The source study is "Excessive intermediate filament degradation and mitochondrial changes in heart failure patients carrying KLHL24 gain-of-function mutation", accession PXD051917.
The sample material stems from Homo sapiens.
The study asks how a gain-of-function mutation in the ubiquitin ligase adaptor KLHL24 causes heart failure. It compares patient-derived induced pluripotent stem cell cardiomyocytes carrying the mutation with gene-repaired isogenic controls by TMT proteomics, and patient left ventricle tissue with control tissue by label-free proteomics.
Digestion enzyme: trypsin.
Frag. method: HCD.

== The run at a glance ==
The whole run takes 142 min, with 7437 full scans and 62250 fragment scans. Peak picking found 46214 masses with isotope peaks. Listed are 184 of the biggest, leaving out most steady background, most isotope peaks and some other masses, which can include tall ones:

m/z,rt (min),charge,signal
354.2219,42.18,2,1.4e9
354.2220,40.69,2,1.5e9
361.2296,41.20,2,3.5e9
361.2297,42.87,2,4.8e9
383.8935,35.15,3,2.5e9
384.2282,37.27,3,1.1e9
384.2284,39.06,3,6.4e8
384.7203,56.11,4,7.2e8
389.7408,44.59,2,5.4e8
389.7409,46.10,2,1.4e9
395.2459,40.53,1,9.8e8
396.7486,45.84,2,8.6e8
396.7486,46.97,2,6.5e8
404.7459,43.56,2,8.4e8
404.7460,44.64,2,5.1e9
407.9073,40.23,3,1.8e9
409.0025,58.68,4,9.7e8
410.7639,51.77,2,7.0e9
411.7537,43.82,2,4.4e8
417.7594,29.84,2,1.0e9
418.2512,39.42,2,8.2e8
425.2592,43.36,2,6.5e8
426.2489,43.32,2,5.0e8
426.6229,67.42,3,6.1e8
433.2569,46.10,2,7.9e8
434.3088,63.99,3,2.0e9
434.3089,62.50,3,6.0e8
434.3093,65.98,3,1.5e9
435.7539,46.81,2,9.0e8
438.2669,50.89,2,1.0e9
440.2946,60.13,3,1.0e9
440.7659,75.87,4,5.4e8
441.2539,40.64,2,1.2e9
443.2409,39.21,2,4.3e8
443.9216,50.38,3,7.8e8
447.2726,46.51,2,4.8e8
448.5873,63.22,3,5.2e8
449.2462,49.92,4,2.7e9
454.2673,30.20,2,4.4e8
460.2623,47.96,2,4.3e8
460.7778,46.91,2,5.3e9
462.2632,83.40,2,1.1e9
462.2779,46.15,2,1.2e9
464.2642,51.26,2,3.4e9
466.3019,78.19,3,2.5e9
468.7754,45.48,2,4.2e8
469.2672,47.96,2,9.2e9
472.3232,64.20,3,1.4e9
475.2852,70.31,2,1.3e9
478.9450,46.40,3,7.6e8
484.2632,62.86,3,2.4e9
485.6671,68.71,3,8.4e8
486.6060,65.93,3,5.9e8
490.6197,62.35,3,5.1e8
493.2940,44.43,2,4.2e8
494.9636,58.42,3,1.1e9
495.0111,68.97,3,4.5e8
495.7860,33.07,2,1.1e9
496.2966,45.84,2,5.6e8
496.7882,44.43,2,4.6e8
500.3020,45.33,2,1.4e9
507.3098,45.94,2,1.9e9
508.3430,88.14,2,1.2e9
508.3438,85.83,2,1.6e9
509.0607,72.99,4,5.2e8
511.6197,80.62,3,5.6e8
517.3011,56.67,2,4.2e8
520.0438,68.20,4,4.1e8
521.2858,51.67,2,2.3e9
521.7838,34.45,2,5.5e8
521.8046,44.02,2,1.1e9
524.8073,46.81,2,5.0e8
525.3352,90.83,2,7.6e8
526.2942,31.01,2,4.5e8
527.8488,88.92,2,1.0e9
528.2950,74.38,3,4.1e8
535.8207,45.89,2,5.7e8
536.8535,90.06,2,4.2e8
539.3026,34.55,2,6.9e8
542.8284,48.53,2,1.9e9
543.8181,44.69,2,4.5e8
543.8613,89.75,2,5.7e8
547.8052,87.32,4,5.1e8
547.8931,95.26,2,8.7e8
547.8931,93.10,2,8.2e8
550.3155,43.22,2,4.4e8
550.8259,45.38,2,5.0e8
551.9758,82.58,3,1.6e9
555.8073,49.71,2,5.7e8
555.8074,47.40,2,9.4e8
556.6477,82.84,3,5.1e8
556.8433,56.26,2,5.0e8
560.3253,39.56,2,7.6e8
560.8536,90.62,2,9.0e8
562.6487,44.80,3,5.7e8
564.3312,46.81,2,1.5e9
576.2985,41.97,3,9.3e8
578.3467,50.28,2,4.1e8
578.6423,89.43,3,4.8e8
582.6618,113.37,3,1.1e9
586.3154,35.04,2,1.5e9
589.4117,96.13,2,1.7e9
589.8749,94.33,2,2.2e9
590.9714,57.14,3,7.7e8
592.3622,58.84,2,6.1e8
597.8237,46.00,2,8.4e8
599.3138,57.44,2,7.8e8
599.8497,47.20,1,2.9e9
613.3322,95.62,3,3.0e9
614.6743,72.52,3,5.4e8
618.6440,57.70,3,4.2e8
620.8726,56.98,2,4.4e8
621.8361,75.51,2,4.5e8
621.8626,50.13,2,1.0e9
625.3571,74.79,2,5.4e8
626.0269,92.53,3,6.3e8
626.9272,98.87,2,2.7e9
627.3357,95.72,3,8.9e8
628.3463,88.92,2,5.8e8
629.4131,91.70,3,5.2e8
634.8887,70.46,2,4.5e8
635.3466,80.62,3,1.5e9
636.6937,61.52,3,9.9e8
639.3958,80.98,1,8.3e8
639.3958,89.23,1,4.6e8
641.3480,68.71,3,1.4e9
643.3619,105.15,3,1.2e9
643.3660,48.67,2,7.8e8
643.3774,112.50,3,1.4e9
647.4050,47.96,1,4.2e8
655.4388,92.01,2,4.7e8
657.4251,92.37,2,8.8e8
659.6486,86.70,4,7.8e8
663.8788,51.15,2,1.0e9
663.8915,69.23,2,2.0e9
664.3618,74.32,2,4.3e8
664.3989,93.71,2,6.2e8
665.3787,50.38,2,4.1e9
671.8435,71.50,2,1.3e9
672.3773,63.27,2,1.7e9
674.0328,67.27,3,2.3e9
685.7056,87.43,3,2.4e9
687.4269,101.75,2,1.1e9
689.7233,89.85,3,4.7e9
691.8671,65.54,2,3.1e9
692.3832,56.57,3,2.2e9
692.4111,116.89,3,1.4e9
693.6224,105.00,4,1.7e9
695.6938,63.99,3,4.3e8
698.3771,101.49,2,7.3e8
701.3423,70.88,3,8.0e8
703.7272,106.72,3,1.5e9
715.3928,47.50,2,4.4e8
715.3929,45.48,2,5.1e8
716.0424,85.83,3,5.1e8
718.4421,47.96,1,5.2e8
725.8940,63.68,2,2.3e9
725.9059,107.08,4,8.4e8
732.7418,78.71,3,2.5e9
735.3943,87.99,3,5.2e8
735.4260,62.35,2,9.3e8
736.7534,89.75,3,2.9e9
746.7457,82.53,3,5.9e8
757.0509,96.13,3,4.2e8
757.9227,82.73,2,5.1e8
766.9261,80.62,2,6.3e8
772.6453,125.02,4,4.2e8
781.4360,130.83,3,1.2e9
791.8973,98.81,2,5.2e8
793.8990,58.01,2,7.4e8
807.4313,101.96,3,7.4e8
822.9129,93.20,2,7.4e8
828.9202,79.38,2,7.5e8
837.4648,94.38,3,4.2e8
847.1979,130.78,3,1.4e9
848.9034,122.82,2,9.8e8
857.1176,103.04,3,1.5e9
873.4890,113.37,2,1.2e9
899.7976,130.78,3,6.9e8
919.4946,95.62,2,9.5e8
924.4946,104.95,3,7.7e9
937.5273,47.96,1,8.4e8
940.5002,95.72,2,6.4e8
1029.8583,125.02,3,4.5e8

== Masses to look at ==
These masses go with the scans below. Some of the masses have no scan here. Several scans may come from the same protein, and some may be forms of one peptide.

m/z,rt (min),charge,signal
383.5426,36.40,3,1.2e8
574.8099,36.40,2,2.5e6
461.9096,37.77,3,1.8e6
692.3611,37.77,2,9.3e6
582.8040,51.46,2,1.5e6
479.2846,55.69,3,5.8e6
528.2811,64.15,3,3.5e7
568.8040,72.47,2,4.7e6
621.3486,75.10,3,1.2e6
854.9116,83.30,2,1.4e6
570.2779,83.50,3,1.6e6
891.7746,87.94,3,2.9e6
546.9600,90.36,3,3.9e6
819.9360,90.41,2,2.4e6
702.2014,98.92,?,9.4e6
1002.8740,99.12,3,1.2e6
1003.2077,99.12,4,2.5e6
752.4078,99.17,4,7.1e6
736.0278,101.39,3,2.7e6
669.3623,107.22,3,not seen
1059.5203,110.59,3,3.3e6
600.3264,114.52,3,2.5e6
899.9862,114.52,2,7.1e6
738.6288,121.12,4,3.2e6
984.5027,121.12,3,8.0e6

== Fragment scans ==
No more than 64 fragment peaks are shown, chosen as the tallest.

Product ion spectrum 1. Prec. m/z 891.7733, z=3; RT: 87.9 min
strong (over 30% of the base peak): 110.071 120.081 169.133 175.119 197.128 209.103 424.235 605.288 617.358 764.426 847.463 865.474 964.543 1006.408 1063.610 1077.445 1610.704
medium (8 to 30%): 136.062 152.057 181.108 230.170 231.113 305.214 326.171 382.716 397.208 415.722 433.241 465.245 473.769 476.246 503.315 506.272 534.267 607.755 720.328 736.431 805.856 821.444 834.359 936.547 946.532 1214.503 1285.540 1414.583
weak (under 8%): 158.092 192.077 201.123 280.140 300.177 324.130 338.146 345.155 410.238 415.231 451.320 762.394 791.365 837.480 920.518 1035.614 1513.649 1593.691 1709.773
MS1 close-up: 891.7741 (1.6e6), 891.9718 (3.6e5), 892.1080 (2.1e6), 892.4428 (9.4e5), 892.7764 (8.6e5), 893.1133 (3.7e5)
Peptide matches: {"(tmtpro)-PTNFTVVPVEAHADGGGDETAER": "very high"}
Protein: Solute carrier family 12 member 7 (SLC12A7, Q9Y666)
Annotated peaks: immonium H = 110.071, immonium F = 120.081, y1-NH3 = 158.092, internal VP-CO = 169.133, y1 = 175.119, internal AH-CO = 181.108, internal VP = 197.128, internal TV = 201.123, internal AH = 209.103, internal AHA = 280.140, cleaved tag = 305.214, internal HAD = 324.130, internal PVE = 326.171, internal EAH = 338.146, internal PVEA = 397.208, y4 = 476.246, b2 = 503.315, internal PVEAH = 534.267, y5 = 605.288, y12++ = 607.755, b3 = 617.358, a4 = 736.431, b4 = 764.426, y16++ = 805.856, y8 = 834.359, a5 = 837.480, b5-H2O = 847.463, b5 = 865.474, a6 = 936.547, b6-H2O = 946.532, b6 = 964.543, y10 = 1006.408, a7 = 1035.614, b7 = 1063.610, y11 = 1077.445, y12 = 1214.503, y13 = 1285.540, y14 = 1414.583, y15 = 1513.649, y16-NH3 = 1593.691, y16 = 1610.704, y17 = 1709.773

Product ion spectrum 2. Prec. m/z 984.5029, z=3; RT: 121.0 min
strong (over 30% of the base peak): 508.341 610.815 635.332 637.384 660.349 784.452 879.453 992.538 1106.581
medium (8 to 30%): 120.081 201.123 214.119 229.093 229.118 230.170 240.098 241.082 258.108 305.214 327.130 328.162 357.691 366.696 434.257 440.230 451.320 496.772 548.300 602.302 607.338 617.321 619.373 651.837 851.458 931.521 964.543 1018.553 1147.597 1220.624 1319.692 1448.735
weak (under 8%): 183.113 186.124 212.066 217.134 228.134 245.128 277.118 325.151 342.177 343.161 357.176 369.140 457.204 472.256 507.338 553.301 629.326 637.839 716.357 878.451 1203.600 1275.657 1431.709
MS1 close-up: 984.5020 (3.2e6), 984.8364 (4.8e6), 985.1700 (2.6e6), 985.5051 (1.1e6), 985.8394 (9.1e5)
Peptide matches: {"(tmtpro)-ENSPFLNNVEVEQESFFEGK(tmtpro)": "very high"}
Protein: Solute carrier family 12 member 7 (SLC12A7, Q9Y666)
Annotated peaks: immonium F = 120.081, internal NV-CO = 186.124, internal VE-CO = 201.123, internal NV = 214.119, internal PF-CO = 217.134, internal LN = 228.134, internal NN = 229.093, internal VE = 229.118, internal EQ-H2O = 240.098, internal PF = 245.128, internal EQ = 258.108, internal FE = 277.118, cleaved tag = 305.214, internal NVE-H2O = 325.151, internal NNV = 328.162, internal LNN = 342.177, internal NVE = 343.161, internal VEQ = 357.176, b1 = 434.257, y1 = 451.320, internal NNVE = 457.204, internal PFLN = 472.256, y2 = 508.341, b2 = 548.300, a3 = 607.338, b3-H2O = 617.321, y3-H2O = 619.373, y8-H2O++ = 629.326, b3 = 635.332, y3 = 637.384, y4 = 784.452, a5 = 851.458, b5 = 879.453, y5 = 931.521, a6 = 964.543, b6 = 992.538, y6 = 1018.553, b7 = 1106.581, y7 = 1147.597, b8-NH3 = 1203.600, b8 = 1220.624, y8 = 1275.657, b9 = 1319.692, b10-NH3 = 1431.709, b10 = 1448.735

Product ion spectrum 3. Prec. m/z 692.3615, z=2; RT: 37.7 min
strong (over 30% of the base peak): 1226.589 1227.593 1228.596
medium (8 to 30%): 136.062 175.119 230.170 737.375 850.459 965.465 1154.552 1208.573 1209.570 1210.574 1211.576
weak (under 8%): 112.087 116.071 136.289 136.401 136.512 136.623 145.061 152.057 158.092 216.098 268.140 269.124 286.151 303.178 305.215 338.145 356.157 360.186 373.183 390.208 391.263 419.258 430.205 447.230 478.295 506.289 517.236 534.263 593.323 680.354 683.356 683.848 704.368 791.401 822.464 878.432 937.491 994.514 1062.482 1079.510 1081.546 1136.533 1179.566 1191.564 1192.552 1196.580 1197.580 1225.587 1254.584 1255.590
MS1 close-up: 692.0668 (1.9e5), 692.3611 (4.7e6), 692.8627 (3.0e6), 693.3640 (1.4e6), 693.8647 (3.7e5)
Peptide matches: {"(tmtpro)-NSSSGISGSQR": "very high"}
Protein: Serine protease HTRA2, mitochondrial (HTRA2, O43464)
Annotated peaks: immonium R-NH3 = 112.087, y1-NH3 = 158.092, y1 = 175.119, y2-NH3 = 286.151, y2 = 303.178, cleaved tag = 305.215, y3-NH3 = 373.183, y3 = 390.208, a1 = 391.263, b1 = 419.258, y4-NH3 = 430.205, y4 = 447.230, a2 = 478.295, b2 = 506.289, y5-NH3 = 517.236, y5 = 534.263, b3 = 593.323, b4 = 680.354, precursor-H2O++ = 683.356, precursor-NH3++ = 683.848, y7 = 704.368, b5 = 737.375, y8 = 791.401, a6 = 822.464, b6 = 850.459, y9 = 878.432, b7 = 937.491, y10 = 965.465, b8 = 994.514, b9 = 1081.546

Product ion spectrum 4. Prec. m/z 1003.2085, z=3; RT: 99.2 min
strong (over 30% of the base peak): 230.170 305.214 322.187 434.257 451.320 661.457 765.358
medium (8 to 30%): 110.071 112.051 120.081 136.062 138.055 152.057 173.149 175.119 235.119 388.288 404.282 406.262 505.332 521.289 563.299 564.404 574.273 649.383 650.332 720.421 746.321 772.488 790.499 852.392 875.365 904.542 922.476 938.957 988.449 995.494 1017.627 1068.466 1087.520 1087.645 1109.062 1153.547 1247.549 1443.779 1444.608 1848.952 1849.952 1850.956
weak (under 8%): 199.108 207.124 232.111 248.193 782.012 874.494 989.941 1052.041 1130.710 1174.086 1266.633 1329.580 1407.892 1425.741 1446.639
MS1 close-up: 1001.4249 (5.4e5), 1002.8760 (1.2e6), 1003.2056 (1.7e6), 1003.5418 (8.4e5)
Peptide matches: {"(tmtpro)-ESEDSTDFNDK(tmtpro)ILNEPLK(tmtpro) picked at isotope +1": "very high"}
Protein: Small ribosomal subunit protein uS2m (MRPS2, Q9Y399)
Annotated peaks: immonium F = 120.081, cleaved tag = 305.214, a1 = 406.262, b1 = 434.257, y1 = 451.320, b2 = 521.289, y2 = 564.404, b3 = 650.332, y3 = 661.457, b4 = 765.358, y4-H2O = 772.488, y8++ = 782.012, y4 = 790.499, b5 = 852.392, y5 = 904.542, b11++ = 938.957, b12++ = 995.494, y6 = 1017.627, b13++ = 1052.041, b7 = 1068.466, b14++ = 1109.062, y7 = 1130.710, b9 = 1329.580, b10 = 1444.608

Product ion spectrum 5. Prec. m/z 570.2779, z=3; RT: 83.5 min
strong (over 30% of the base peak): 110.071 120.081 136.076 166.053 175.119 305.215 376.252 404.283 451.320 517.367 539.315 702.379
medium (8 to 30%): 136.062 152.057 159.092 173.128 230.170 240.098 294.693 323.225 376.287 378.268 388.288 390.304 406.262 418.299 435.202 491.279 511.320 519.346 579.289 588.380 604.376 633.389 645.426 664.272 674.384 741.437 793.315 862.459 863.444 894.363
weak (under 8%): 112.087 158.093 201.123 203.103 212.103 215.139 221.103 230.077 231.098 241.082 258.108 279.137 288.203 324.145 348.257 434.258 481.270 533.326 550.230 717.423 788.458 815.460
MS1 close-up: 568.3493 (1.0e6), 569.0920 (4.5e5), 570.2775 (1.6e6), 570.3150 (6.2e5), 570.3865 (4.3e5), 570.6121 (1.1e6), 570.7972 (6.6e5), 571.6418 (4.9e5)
Peptide matches: {"(tmtpro)-AYYLTENDMER": "very high"}
Protein: Syndetin (VPS50, Q96JG6)
Annotated peaks: immonium R-NH3 = 112.087, immonium Y = 136.076, y1-NH3 = 158.093, y1 = 175.119, cleaved tag = 305.215, a1 = 348.257, b1 = 376.252, y3 = 435.202, a2 = 511.320, b2 = 539.315, y4 = 550.230, y5 = 664.272, a3 = 674.384, b3 = 702.379, y6 = 793.315, b4 = 815.460, y7 = 894.363

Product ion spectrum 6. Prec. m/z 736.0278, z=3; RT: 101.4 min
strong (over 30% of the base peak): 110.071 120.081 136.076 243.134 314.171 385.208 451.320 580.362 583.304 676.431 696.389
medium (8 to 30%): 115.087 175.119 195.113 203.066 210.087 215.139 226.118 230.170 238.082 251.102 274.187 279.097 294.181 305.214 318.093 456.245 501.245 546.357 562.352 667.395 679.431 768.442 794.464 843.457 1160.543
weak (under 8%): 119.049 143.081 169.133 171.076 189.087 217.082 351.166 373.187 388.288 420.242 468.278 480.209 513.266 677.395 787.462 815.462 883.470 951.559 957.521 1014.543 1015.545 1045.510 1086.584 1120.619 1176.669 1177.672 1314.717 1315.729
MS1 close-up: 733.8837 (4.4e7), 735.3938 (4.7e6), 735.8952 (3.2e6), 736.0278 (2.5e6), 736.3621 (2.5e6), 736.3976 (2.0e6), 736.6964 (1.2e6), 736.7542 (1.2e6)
Peptide matches: {"(tmtpro)-YDLFSDDYDTSEK(tmtpro)": "very high"}
Protein: Synaptojanin-1 (SYNJ1, O43426)
Annotated peaks: immonium F = 120.081, immonium Y = 136.076, cleaved tag = 305.214, internal SDD = 318.093, y1 = 451.320, b1 = 468.278, y2-H2O = 562.352, y2 = 580.362, b2 = 583.304, y3 = 667.395, b3 = 696.389, y4 = 768.442, a4 = 815.462, b4 = 843.457, y5 = 883.470, b6 = 1045.510, b7 = 1160.543

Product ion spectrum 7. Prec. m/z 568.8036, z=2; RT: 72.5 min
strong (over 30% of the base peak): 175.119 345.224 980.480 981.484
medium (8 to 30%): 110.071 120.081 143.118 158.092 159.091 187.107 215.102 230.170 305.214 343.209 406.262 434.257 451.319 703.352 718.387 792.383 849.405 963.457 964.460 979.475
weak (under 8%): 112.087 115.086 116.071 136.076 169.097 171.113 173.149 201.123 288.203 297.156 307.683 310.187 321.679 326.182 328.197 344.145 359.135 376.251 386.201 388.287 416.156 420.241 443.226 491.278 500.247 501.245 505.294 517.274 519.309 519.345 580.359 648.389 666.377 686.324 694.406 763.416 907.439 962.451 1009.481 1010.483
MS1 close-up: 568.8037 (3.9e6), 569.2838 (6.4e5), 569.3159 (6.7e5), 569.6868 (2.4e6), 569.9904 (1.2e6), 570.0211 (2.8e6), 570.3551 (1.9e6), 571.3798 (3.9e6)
Peptide matches: {"(tmtpro)-EWGDGIR": "very high"}
Protein: Solute carrier family 12 member 7 (SLC12A7, Q9Y666) (or a close relative)
Annotated peaks: immonium R-NH3 = 112.087, y1-NH3 = 158.092, immonium W = 159.091, y1 = 175.119, y2 = 288.203, cleaved tag = 305.214, y3-NH3 = 328.197, y3 = 345.224, internal WGD = 359.135, a1 = 406.262, internal WGDG = 416.156, b1 = 434.257, y4-NH3 = 443.226, y5-NH3 = 500.247, y5 = 517.274, y6-NH3 = 686.324, y6 = 703.352, b4 = 792.383, b5 = 849.405

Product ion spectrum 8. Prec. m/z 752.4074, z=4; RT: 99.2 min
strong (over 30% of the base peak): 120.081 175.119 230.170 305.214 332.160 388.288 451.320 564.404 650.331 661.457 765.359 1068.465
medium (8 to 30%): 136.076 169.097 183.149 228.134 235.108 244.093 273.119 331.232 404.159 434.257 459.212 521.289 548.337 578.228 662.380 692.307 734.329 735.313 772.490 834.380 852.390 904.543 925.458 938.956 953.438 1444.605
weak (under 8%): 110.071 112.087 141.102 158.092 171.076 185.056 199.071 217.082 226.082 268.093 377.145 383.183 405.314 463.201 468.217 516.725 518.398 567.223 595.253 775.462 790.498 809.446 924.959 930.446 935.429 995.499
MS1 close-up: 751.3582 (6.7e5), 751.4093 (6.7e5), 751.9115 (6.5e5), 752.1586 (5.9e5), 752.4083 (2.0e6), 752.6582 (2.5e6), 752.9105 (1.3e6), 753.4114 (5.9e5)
Peptide matches: {"(tmtpro)-ESEDSTDFNDK(tmtpro)ILNEPLK(tmtpro)": "very high"}
Protein: Small ribosomal subunit protein uS2m (MRPS2, Q9Y399)
Annotated peaks: immonium F = 120.081, internal SE-H2O = 199.071, internal SE = 217.082, internal NE-H2O = 226.082, internal LN = 228.134, internal NE = 244.093, cleaved tag = 305.214, y3++ = 331.232, internal DFN = 377.145, b1 = 434.257, y1 = 451.320, b2 = 521.289, internal DK(tmtpro) = 548.337, y2 = 564.404, b3 = 650.331, y3 = 661.457, internal NDK(tmtpro) = 662.380, b4 = 765.359, y4-H2O = 772.490, internal NDK(tmtpro)I = 775.462, y4 = 790.498, internal FNDK(tmtpro) = 809.446, b5-H2O = 834.380, b5 = 852.390, y5 = 904.543, b11-NH3++ = 930.446, b6-H2O = 935.429, b11++ = 938.956, b6 = 953.438, b12++ = 995.499, b7 = 1068.465, b10 = 1444.605

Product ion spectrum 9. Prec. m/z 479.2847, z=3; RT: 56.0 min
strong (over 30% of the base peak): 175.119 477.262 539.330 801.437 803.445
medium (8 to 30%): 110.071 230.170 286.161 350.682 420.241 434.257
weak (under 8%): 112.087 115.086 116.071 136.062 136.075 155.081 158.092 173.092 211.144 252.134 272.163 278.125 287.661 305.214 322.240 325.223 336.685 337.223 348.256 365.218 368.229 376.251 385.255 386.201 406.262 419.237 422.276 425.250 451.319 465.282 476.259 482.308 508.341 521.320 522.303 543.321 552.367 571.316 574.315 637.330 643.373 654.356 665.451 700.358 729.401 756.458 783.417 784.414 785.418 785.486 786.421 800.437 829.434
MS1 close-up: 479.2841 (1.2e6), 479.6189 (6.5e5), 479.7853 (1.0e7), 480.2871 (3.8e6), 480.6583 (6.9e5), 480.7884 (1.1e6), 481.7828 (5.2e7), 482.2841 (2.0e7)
Peptide matches: {"(tmtpro)-EHEAITK(tmtpro)": "very high"}
Protein: Histone acetyltransferase KAT8 (KAT8, Q9H7Z6)
Annotated peaks: immonium H = 110.071, b2++ = 286.161, cleaved tag = 305.214, b3++ = 350.682, b4++ = 386.201, a1 = 406.262, b1 = 434.257, y1 = 451.319, a2 = 543.321, y2 = 552.367, b2 = 571.316, y3 = 665.451, b3 = 700.358

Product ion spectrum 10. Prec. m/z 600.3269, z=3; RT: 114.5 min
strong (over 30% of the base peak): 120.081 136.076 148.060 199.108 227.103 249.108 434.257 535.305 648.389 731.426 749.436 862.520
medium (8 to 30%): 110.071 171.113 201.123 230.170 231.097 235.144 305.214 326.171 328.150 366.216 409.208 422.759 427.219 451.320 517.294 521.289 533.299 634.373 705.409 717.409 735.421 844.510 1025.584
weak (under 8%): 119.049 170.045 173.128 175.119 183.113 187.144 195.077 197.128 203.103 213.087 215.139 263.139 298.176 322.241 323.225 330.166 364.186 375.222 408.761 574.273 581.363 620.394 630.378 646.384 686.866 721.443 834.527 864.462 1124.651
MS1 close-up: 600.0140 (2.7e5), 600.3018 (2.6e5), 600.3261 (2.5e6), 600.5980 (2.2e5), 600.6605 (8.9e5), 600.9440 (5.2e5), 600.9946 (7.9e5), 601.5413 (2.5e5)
Peptide matches: {"(tmtpro)-ETLTLYVTPEVTE": "very high"}
Protein: Serine protease HTRA2, mitochondrial (HTRA2, O43464)
Annotated peaks: immonium Y = 136.076, y1 = 148.060, internal TP-CO = 171.113, internal VT-CO = 173.128, internal VT-H2O = 183.113, internal TL-CO = 187.144, internal TL-H2O = 197.128, internal TP = 199.108, internal VT = 201.123, internal TL = 215.139, internal PE = 227.103, y2-H2O = 231.097, internal YV-CO = 235.144, y2 = 249.108, internal YV = 263.139, internal VTP = 298.176, cleaved tag = 305.214, internal PEV = 326.171, internal TPE = 328.150, y3-H2O = 330.166, internal YVT = 364.186, internal VTPE = 427.219, b1 = 434.257, b2-H2O = 517.294, b2 = 535.305, y5 = 574.273, a3 = 620.394, b3-H2O = 630.378, b3 = 648.389, a4 = 721.443, b4-H2O = 731.426, b4 = 749.436, a5 = 834.527, b5-H2O = 844.510, b5 = 862.520, b6 = 1025.584, b7 = 1124.651

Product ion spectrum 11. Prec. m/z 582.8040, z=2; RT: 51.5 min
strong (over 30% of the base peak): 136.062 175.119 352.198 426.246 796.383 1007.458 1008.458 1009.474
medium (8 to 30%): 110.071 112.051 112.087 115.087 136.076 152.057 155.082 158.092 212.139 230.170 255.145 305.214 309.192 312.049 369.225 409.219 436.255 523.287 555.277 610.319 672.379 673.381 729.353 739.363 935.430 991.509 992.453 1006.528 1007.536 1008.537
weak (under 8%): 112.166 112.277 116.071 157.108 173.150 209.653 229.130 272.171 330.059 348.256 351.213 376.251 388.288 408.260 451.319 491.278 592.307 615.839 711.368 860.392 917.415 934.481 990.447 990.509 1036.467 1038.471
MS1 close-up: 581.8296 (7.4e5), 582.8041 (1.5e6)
Peptide matches: {"(tmtpro)-MSSEGPPR": "very high"}
Protein: Ataxin-2 (ATXN2, Q99700)
Annotated peaks: immonium R-NH3 = 112.087, y1-H2O = 157.108, y1-NH3 = 158.092, y1 = 175.119, y2-NH3 = 255.145, y2 = 272.171, cleaved tag = 305.214, y3-H2O = 351.213, y3-NH3 = 352.198, y3 = 369.225, a1 = 408.260, y4-NH3 = 409.219, y4 = 426.246, b1 = 436.255, b2 = 523.287, b3-H2O = 592.307, b3 = 610.319, a4 = 711.368, y7 = 729.353, b4 = 739.363, b5 = 796.383

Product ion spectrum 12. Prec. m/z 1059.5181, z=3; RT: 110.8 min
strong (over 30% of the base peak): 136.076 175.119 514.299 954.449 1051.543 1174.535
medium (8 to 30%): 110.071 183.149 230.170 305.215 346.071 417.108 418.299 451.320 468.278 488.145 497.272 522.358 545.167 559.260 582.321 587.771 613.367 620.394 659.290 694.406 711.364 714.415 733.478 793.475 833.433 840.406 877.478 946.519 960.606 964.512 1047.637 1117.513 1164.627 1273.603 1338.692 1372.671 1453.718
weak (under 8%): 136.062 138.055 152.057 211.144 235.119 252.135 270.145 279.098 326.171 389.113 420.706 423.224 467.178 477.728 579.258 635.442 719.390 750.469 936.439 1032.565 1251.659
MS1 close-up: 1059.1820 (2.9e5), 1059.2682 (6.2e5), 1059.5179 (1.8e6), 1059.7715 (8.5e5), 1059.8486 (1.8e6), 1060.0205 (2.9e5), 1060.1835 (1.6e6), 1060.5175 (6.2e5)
Peptide matches: {"(tmtpro)-YNEENYGVVSTYDSSLSSYTVPLER": "high"}
Protein: Ataxin-2 (ATXN2, Q99700)
Annotated peaks: immonium Y = 136.076, y1 = 175.119, internal PL-CO = 183.149, internal PL = 211.144, internal YD = 279.098, cleaved tag = 305.215, internal STYD = 467.178, b1 = 468.278, y4-NH3 = 497.272, y4 = 514.299, b2 = 582.321, y5 = 613.367, b3 = 711.364, y6 = 714.415, b4 = 840.406, y7 = 877.478, b5-H2O = 936.439, b5 = 954.449, y8 = 964.512, y9 = 1051.543, b6 = 1117.513, y10 = 1164.627, b7 = 1174.535, y11 = 1251.659, b8 = 1273.603, y12 = 1338.692, b9 = 1372.671, y13 = 1453.718

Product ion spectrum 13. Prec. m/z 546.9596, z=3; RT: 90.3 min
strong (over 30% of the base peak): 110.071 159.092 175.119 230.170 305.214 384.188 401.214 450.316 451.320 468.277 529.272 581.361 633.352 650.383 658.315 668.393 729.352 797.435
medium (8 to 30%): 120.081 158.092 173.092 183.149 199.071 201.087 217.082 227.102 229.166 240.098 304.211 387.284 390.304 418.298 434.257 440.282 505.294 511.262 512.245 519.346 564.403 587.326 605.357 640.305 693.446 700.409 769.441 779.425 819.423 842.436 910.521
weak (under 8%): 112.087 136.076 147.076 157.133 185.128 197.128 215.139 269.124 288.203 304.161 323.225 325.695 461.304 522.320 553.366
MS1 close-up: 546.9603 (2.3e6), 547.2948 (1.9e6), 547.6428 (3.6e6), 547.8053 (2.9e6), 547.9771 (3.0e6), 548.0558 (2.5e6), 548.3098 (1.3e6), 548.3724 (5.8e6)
Peptide matches: {"(tmtpro)-YLSELAEQPER": "very high"}
Protein: Histone acetyltransferase KAT8 (KAT8, Q9H7Z6)
Annotated peaks: immonium R-NH3 = 112.087, immonium Y = 136.076, internal LA-CO = 157.133, y1-NH3 = 158.092, internal AE-CO = 173.092, y1 = 175.119, internal LA = 185.128, internal SE-H2O = 199.071, internal AE = 201.087, internal SE = 217.082, internal PE = 227.102, y2 = 304.161, cleaved tag = 305.214, y3-NH3 = 384.188, y3 = 401.214, a1 = 440.282, b1 = 468.277, y4-H2O = 511.262, y4-NH3 = 512.245, y4 = 529.272, a2 = 553.366, b2 = 581.361, y5-H2O = 640.305, b3-H2O = 650.383, y5 = 658.315, b3 = 668.393, y6 = 729.352, a4 = 769.441, b4-H2O = 779.425, b4 = 797.435, y7 = 842.436, b5 = 910.521

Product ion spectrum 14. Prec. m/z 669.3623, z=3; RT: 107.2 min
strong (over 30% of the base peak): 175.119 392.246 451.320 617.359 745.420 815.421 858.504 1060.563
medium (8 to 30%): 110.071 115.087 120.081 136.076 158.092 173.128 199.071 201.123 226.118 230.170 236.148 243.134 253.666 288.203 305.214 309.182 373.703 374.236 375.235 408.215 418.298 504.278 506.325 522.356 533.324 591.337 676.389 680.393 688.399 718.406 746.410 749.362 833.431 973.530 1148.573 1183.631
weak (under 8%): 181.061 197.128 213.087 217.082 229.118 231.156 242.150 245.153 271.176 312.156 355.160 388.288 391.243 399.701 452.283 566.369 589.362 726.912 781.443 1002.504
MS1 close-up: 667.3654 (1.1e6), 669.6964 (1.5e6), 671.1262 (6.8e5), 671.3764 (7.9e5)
Peptide matches: {"(tmtpro)-SPQESLSDLGAIESLR": "very high"}
Protein: Syndetin (VPS50, Q96JG6)
Annotated peaks: y1-NH3 = 158.092, internal SL-CO = 173.128, y1 = 175.119, internal ES-H2O = 199.071, internal SL = 201.123, internal ES = 217.082, internal PQ = 226.118, internal DL = 229.118, internal LGA = 242.150, internal IE = 243.134, y2-NH3 = 271.176, y2 = 288.203, cleaved tag = 305.214, y5++ = 309.182, internal PQE = 355.160, y3 = 375.235, b1 = 392.246, y4 = 504.278, a3 = 589.362, b3 = 617.359, y6 = 688.399, y7 = 745.420, b5-H2O = 815.421, b5 = 833.431, y8 = 858.504, y9 = 973.530, y10 = 1060.563, b8 = 1148.573

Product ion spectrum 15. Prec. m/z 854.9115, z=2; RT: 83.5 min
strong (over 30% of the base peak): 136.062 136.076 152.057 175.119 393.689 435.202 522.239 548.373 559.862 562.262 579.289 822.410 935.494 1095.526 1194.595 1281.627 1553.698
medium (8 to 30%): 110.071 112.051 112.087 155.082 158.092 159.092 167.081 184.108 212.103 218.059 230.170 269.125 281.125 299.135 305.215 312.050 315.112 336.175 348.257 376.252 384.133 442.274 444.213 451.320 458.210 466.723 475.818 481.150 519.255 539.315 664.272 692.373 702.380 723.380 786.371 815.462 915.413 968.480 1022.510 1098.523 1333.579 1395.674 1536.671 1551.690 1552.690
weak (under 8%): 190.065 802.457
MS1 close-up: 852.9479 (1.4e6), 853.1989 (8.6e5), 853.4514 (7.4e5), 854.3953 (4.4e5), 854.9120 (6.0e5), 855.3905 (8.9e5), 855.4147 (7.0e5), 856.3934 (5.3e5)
The same neutral mass as scan 5, in a different charge state and at about the same time. Recurring here: that scan's b1, b2, b3, b4, y1, y3 and y5.
Peptide matches: {"(tmtpro)-AYYLTENDMER": "very high"}
Protein: Syndetin (VPS50, Q96JG6)
Annotated peaks: immonium R-NH3 = 112.087, immonium Y = 136.076, y1-NH3 = 158.092, y1 = 175.119, cleaved tag = 305.215, a1 = 348.257, b1 = 376.252, y3 = 435.202, b2 = 539.315, y5 = 664.272, b3 = 702.380, b4 = 815.462, y10 = 1333.579

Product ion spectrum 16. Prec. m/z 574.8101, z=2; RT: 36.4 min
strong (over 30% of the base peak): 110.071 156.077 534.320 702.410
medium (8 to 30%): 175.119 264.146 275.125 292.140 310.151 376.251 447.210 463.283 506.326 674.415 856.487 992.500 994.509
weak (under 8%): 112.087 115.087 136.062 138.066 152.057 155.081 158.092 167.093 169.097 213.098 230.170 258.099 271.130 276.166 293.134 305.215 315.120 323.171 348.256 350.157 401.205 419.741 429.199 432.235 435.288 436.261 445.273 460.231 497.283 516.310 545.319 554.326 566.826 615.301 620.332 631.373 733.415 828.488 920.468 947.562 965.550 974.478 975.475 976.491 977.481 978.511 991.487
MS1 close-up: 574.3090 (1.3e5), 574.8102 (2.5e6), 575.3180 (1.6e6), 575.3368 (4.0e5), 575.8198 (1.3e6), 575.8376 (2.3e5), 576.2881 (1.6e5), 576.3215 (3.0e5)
Peptide matches: {"(tmtpro)-ASAPAPGHH": "very high"}
Protein: ATP synthase F(0) complex subunit j, mitochondrial (ATP5MJ, P56378)
Annotated peaks: immonium H = 110.071, y1-H2O = 138.066, internal PG = 155.081, y1 = 156.077, internal AP = 169.097, y2-H2O = 275.125, internal PGH = 292.140, y2 = 293.134, cleaved tag = 305.215, internal PAPG = 323.171, a1 = 348.256, y3 = 350.157, b1 = 376.251, y4-H2O = 429.199, a2 = 435.288, b2-H2O = 445.273, y4 = 447.210, internal PAPGH = 460.231, b2 = 463.283, a3 = 506.326, b3-H2O = 516.310, b3 = 534.320, y6 = 615.301, b4 = 631.373, a5 = 674.415, b5 = 702.410, a7 = 828.488, b7 = 856.487

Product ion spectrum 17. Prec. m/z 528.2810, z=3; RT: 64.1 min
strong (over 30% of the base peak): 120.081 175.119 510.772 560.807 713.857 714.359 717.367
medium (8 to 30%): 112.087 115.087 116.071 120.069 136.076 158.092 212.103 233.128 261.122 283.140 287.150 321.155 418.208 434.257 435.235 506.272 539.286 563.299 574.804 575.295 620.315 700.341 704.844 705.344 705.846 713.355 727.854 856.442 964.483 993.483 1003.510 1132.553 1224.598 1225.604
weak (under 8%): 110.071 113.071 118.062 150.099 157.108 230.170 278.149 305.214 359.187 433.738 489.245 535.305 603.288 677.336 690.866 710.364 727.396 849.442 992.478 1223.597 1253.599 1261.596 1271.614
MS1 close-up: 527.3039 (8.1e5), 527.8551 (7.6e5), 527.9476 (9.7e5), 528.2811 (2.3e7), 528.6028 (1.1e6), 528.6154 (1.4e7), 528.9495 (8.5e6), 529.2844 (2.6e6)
Peptide matches: {"(tmtpro)-EEFRPNAPYR": "very high"}
Protein: 4-aminobutyrate aminotransferase, mitochondrial (ABAT, P80404)
Annotated peaks: immonium R-NH3 = 112.087, immonium F = 120.081, immonium Y = 136.076, y1-H2O = 157.108, y1-NH3 = 158.092, y1 = 175.119, internal PN = 212.103, internal PY-CO = 233.128, internal PY = 261.122, internal PNA = 283.140, cleaved tag = 305.214, y2-NH3 = 321.155, y6++ = 359.187, y3-NH3 = 418.208, b4++ = 433.738, b1 = 434.257, y3 = 435.235, y4-NH3 = 489.245, y4 = 506.272, y8++ = 510.772, a2 = 535.305, b6++ = 539.286, b2 = 563.299, b7++ = 574.804, y9++ = 575.295, y5-NH3 = 603.288, y5 = 620.315, y6-NH3 = 700.341, b3 = 710.364, y6 = 717.367, b4-NH3 = 849.442, y7-NH3 = 856.442, y8-NH3 = 1003.510, y9-NH3 = 1132.553

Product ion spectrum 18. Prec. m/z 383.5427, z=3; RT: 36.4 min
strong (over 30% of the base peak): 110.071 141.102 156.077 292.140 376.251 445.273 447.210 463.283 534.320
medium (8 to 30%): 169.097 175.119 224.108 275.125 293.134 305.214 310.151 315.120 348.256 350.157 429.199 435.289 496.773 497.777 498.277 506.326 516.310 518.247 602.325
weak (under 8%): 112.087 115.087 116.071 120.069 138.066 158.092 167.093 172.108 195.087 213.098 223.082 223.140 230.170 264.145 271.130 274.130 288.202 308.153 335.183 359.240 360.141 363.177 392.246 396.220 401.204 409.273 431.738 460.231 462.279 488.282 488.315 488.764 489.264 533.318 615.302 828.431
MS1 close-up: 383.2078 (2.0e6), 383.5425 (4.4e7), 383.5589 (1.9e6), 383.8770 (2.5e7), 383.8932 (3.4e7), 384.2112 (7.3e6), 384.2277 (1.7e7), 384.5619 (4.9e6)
The same neutral mass as scan 16, in a different charge state and at about the same time. The peaks in common include scan 16's b1, b2, b3, y1, y2, y3, y4 and y6.
Peptide matches: {"(tmtpro)-ASAPAPGHH": "very high"}
Protein: ATP synthase F(0) complex subunit j, mitochondrial (ATP5MJ, P56378)
Annotated peaks: immonium H = 110.071, y1-H2O = 138.066, internal AP-CO = 141.102, y1 = 156.077, internal GH-CO = 167.093, internal AP = 169.097, internal GH = 195.087, y4++ = 224.108, y2-H2O = 275.125, internal PGH = 292.140, y2 = 293.134, cleaved tag = 305.214, y6++ = 308.153, a1 = 348.256, y3 = 350.157, internal APGH = 363.177, b1 = 376.251, y4-H2O = 429.199, a2 = 435.289, b2-H2O = 445.273, y4 = 447.210, internal PAPGH = 460.231, b2 = 463.283, a3 = 506.326, b3-H2O = 516.310, y5 = 518.247, b3 = 534.320, y6 = 615.302

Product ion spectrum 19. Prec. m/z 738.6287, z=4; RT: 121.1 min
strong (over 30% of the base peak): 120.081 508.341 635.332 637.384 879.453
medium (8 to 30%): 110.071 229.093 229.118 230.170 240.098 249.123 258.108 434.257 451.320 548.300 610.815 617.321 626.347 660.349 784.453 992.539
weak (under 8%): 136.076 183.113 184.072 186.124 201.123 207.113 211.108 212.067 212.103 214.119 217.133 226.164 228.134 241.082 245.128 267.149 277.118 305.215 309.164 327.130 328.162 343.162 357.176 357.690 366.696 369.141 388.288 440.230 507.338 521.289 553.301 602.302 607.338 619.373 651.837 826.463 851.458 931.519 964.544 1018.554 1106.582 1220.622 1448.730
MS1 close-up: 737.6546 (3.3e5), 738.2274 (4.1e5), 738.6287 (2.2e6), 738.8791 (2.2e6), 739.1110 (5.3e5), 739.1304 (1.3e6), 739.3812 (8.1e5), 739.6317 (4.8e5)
The same neutral mass as scan 2, at another charge and at about the same time. Shared peaks include scan 2's b8, b10, y1, y2, y3, y4, y5 and y6.
Peptide matches: {"(tmtpro)-ENSPFLNNVEVEQESFFEGK(tmtpro)": "very high"}
Protein: Solute carrier family 12 member 7 (SLC12A7, Q9Y666)
Annotated peaks: immonium F = 120.081, internal NV-CO = 186.124, internal VE-CO = 201.123, internal VE-H2O = 211.108, internal NV = 214.119, internal PF-CO = 217.133, y1++ = 226.164, internal LN = 228.134, internal NN = 229.093, internal VE = 229.118, internal EQ-H2O = 240.098, internal PF = 245.128, internal FE-CO = 249.123, internal EQ = 258.108, internal FE = 277.118, cleaved tag = 305.215, internal NNV = 328.162, internal NVE = 343.162, internal VEQ = 357.176, b1 = 434.257, y1 = 451.320, y2 = 508.341, b2 = 548.300, a3 = 607.338, b3-H2O = 617.321, y3-H2O = 619.373, b3 = 635.332, y3 = 637.384, y4 = 784.453, a5 = 851.458, b5 = 879.453, y5 = 931.519, a6 = 964.544, b6 = 992.539, y6 = 1018.554, b7 = 1106.582, b8 = 1220.622, b10 = 1448.730

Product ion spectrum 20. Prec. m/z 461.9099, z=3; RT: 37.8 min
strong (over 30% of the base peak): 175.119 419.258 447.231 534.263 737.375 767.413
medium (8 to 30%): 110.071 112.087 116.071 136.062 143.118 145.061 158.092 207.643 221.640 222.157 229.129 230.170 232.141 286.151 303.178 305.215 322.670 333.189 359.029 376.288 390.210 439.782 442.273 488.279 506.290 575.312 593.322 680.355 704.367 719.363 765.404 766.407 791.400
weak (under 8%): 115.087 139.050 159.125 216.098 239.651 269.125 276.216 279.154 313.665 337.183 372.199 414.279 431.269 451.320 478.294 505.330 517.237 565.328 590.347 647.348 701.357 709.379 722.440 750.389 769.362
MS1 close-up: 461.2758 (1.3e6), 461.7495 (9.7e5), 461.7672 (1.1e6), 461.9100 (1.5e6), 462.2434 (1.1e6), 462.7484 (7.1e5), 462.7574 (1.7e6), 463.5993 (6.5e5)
Same neutral mass as scan 3, at another charge and at about the same time. The peaks in common include that scan's b5, y1, y2, y3, y4, y5, y7 and y8.
Peptide matches: {"(tmtpro)-NSSSGISGSQR": "very high"}
Protein: Serine protease HTRA2, mitochondrial (HTRA2, O43464)
Annotated peaks: immonium R-NH3 = 112.087, internal SG = 145.061, y1-NH3 = 158.092, y1 = 175.119, internal SQ = 216.098, y2-NH3 = 286.151, y2 = 303.178, cleaved tag = 305.215, y3-H2O = 372.199, y3 = 390.210, b1 = 419.258, y4 = 447.231, a2 = 478.294, b2-H2O = 488.279, b2 = 506.290, y5-NH3 = 517.237, y5 = 534.263, a3 = 565.328, b3-H2O = 575.312, b3 = 593.322, y6 = 647.348, b4 = 680.355, y7 = 704.367, a5 = 709.379, b5-H2O = 719.363, b5 = 737.375, y8 = 791.400

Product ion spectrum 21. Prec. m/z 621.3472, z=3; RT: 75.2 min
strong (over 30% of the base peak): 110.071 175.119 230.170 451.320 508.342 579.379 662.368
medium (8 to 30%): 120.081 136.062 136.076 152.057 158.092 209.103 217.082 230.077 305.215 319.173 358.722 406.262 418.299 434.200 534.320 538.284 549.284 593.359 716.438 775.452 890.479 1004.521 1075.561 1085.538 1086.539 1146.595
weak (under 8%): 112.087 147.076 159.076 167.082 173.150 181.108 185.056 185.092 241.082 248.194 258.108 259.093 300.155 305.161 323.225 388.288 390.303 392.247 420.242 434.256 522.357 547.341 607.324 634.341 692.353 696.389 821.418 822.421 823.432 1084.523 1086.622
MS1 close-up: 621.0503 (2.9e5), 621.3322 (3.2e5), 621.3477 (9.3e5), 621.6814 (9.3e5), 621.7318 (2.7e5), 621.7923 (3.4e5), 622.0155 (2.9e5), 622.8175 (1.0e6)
Peptide matches: {"(tmtpro)-EDLLN(deam)NAAHAGK(tmtpro)": "high"}
Protein: 4-aminobutyrate aminotransferase, mitochondrial (ABAT, P80404)
Annotated peaks: immonium H = 110.071, internal AH-CO = 181.108, internal AH = 209.103, internal N(deam)N = 230.077, cleaved tag = 305.215, y4++ = 358.722, a1 = 406.262, b1 = 434.256, y1 = 451.320, y2 = 508.342, b2 = 549.284, y3 = 579.379, b3 = 662.368, y4 = 716.438, b4 = 775.452, b5 = 890.479, b6 = 1004.521, b7 = 1075.561, b8 = 1146.595

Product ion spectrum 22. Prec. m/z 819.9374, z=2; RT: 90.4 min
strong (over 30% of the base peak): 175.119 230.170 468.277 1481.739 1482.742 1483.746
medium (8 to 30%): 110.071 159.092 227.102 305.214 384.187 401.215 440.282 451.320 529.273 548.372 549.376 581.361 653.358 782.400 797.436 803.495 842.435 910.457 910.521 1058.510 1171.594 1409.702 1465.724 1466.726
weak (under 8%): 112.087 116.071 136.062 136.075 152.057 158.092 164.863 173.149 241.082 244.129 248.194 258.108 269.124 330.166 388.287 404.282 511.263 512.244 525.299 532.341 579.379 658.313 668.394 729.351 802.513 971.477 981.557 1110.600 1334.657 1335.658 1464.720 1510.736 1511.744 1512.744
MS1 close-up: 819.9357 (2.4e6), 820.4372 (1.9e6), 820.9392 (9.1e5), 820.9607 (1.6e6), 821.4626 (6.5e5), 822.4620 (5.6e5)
Same neutral mass as scan 13, in a different charge state and at about the same time. Shared peaks include that scan's b4, b5, y1, y3, y4, y5, y6 and y7.
Peptide matches: {"(tmtpro)-YLSELAEQPER": "very high"}
Protein: Histone acetyltransferase KAT8 (KAT8, Q9H7Z6)
Annotated peaks: immonium R-NH3 = 112.087, immonium Y = 136.075, y1-NH3 = 158.092, y1 = 175.119, cleaved tag = 305.214, internal LSE = 330.166, y3-NH3 = 384.187, y3 = 401.215, a1 = 440.282, b1 = 468.277, y4-H2O = 511.263, y4-NH3 = 512.244, y4 = 529.273, b2 = 581.361, y5 = 658.313, b3 = 668.394, y6 = 729.351, b4 = 797.436, y7 = 842.435, b5 = 910.521, y8 = 971.477, b6 = 981.557, y9 = 1058.510, b7 = 1110.600, y10 = 1171.594

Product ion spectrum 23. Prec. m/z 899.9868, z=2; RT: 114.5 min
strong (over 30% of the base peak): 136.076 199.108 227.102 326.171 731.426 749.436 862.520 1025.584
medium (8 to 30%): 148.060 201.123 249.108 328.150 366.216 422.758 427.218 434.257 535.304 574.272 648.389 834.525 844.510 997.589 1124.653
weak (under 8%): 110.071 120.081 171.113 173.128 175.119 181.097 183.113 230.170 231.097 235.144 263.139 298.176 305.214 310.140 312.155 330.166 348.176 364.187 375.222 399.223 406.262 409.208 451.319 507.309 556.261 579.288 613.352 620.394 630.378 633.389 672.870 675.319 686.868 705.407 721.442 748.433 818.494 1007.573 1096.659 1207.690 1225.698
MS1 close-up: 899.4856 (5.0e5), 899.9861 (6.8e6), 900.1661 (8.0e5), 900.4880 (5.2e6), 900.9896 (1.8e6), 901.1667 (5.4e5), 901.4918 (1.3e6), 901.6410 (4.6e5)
Same neutral mass as scan 10, at another charge and at about the same time. Shared peaks include that scan's b3, b4, b5, b6, b7, y1, y2 and y5.
Peptide matches: {"(tmtpro)-ETLTLYVTPEVTE": "very high"}
Protein: Serine protease HTRA2, mitochondrial (HTRA2, O43464)
Annotated peaks: immonium Y = 136.076, y1 = 148.060, internal TP-CO = 171.113, internal VT-CO = 173.128, internal TP-H2O = 181.097, internal VT-H2O = 183.113, internal TP = 199.108, internal VT = 201.123, internal PE = 227.102, y2-H2O = 231.097, internal YV-CO = 235.144, y2 = 249.108, internal YV = 263.139, internal VTP = 298.176, cleaved tag = 305.214, internal TPE-H2O = 310.140, internal PEV = 326.171, internal TPE = 328.150, y3-H2O = 330.166, y3 = 348.176, internal YVT = 364.187, a1 = 406.262, internal VTPE = 427.218, b1 = 434.257, a2 = 507.309, b2 = 535.304, y5-H2O = 556.261, y5 = 574.272, a3 = 620.394, b3-H2O = 630.378, b3 = 648.389, y6 = 675.319, a4 = 721.442, b4-H2O = 731.426, b4 = 749.436, a5 = 834.525, b5-H2O = 844.510, b5 = 862.520, a6 = 997.589, b6-H2O = 1007.573, b6 = 1025.584, a7 = 1096.659, b7 = 1124.653, b8-H2O = 1207.690, b8 = 1225.698

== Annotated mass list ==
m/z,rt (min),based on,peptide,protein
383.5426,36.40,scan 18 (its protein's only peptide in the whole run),(tmtpro)-ASAPAPGHH,ATP5MJ (rests on one peptide)
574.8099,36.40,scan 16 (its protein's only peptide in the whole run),(tmtpro)-ASAPAPGHH,ATP5MJ (rests on one peptide)
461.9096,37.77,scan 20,(tmtpro)-NSSSGISGSQR,HTRA2
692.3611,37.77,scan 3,(tmtpro)-NSSSGISGSQR,HTRA2
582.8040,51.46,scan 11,(tmtpro)-MSSEGPPR,ATXN2
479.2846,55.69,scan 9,(tmtpro)-EHEAITK(tmtpro),KAT8
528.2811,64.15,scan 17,(tmtpro)-EEFRPNAPYR,ABAT
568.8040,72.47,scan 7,(tmtpro)-EWGDGIR,SLC12A7 (or a close relative)
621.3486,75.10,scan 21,(tmtpro)-EDLLN(deam)NAAHAGK(tmtpro),ABAT
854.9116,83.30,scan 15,(tmtpro)-AYYLTENDMER,VPS50
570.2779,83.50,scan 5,(tmtpro)-AYYLTENDMER,VPS50
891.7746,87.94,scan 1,(tmtpro)-PTNFTVVPVEAHADGGGDETAER,SLC12A7
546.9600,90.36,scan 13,(tmtpro)-YLSELAEQPER,KAT8
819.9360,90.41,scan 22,(tmtpro)-YLSELAEQPER,KAT8
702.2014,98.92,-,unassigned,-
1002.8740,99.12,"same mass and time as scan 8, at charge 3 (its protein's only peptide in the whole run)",(tmtpro)-ESEDSTDFNDK(tmtpro)ILNEPLK(tmtpro),MRPS2 (rests on one peptide)
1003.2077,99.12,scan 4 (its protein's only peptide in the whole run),(tmtpro)-ESEDSTDFNDK(tmtpro)ILNEPLK(tmtpro) picked at isotope +1,MRPS2 (rests on one peptide)
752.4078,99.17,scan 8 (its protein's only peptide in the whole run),(tmtpro)-ESEDSTDFNDK(tmtpro)ILNEPLK(tmtpro),MRPS2 (rests on one peptide)
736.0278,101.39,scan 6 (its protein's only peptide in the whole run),(tmtpro)-YDLFSDDYDTSEK(tmtpro),SYNJ1 (rests on one peptide)
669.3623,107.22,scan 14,(tmtpro)-SPQESLSDLGAIESLR,VPS50
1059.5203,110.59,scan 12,(tmtpro)-YNEENYGVVSTYDSSLSSYTVPLER,ATXN2
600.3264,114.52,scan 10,(tmtpro)-ETLTLYVTPEVTE,HTRA2
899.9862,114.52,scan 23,(tmtpro)-ETLTLYVTPEVTE,HTRA2
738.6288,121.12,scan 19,(tmtpro)-ENSPFLNNVEVEQESFFEGK(tmtpro),SLC12A7
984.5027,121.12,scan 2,(tmtpro)-ENSPFLNNVEVEQESFFEGK(tmtpro),SLC12A7

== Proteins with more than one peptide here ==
- Scans 1, 2, 7 and 19: 3 peptides of Solute carrier family 12 member 7 (SLC12A7, Q9Y666). These scans cover residues 2-24, 48-67 and 660-666 of its 1083 residues. 1 of the peptides could also come from a close relative.
- Scans 3, 10, 20 and 23: 2 peptides of Serine protease HTRA2, mitochondrial (HTRA2, O43464). These scans cover residues 349-359 and 446-458 of its 458 residues.
- Scans 5, 14 and 15: 2 peptides of Syndetin (VPS50, Q96JG6). These scans cover residues 15-30 and 909-919 of its 964 residues.
- Scans 9, 13 and 22: 2 peptides of Histone acetyltransferase KAT8 (KAT8, Q9H7Z6). These scans cover residues 126-136 and 169-175 of its 458 residues.
- Scans 11 and 12: 2 peptides of Ataxin-2 (ATXN2, Q99700). These scans cover residues 404-428 and 615-622 of its 1313 residues.
- Scans 17 and 21: 2 peptides of 4-aminobutyrate aminotransferase, mitochondrial (ABAT, P80404). These scans cover residues 368-377 and 402-413 of its 500 residues.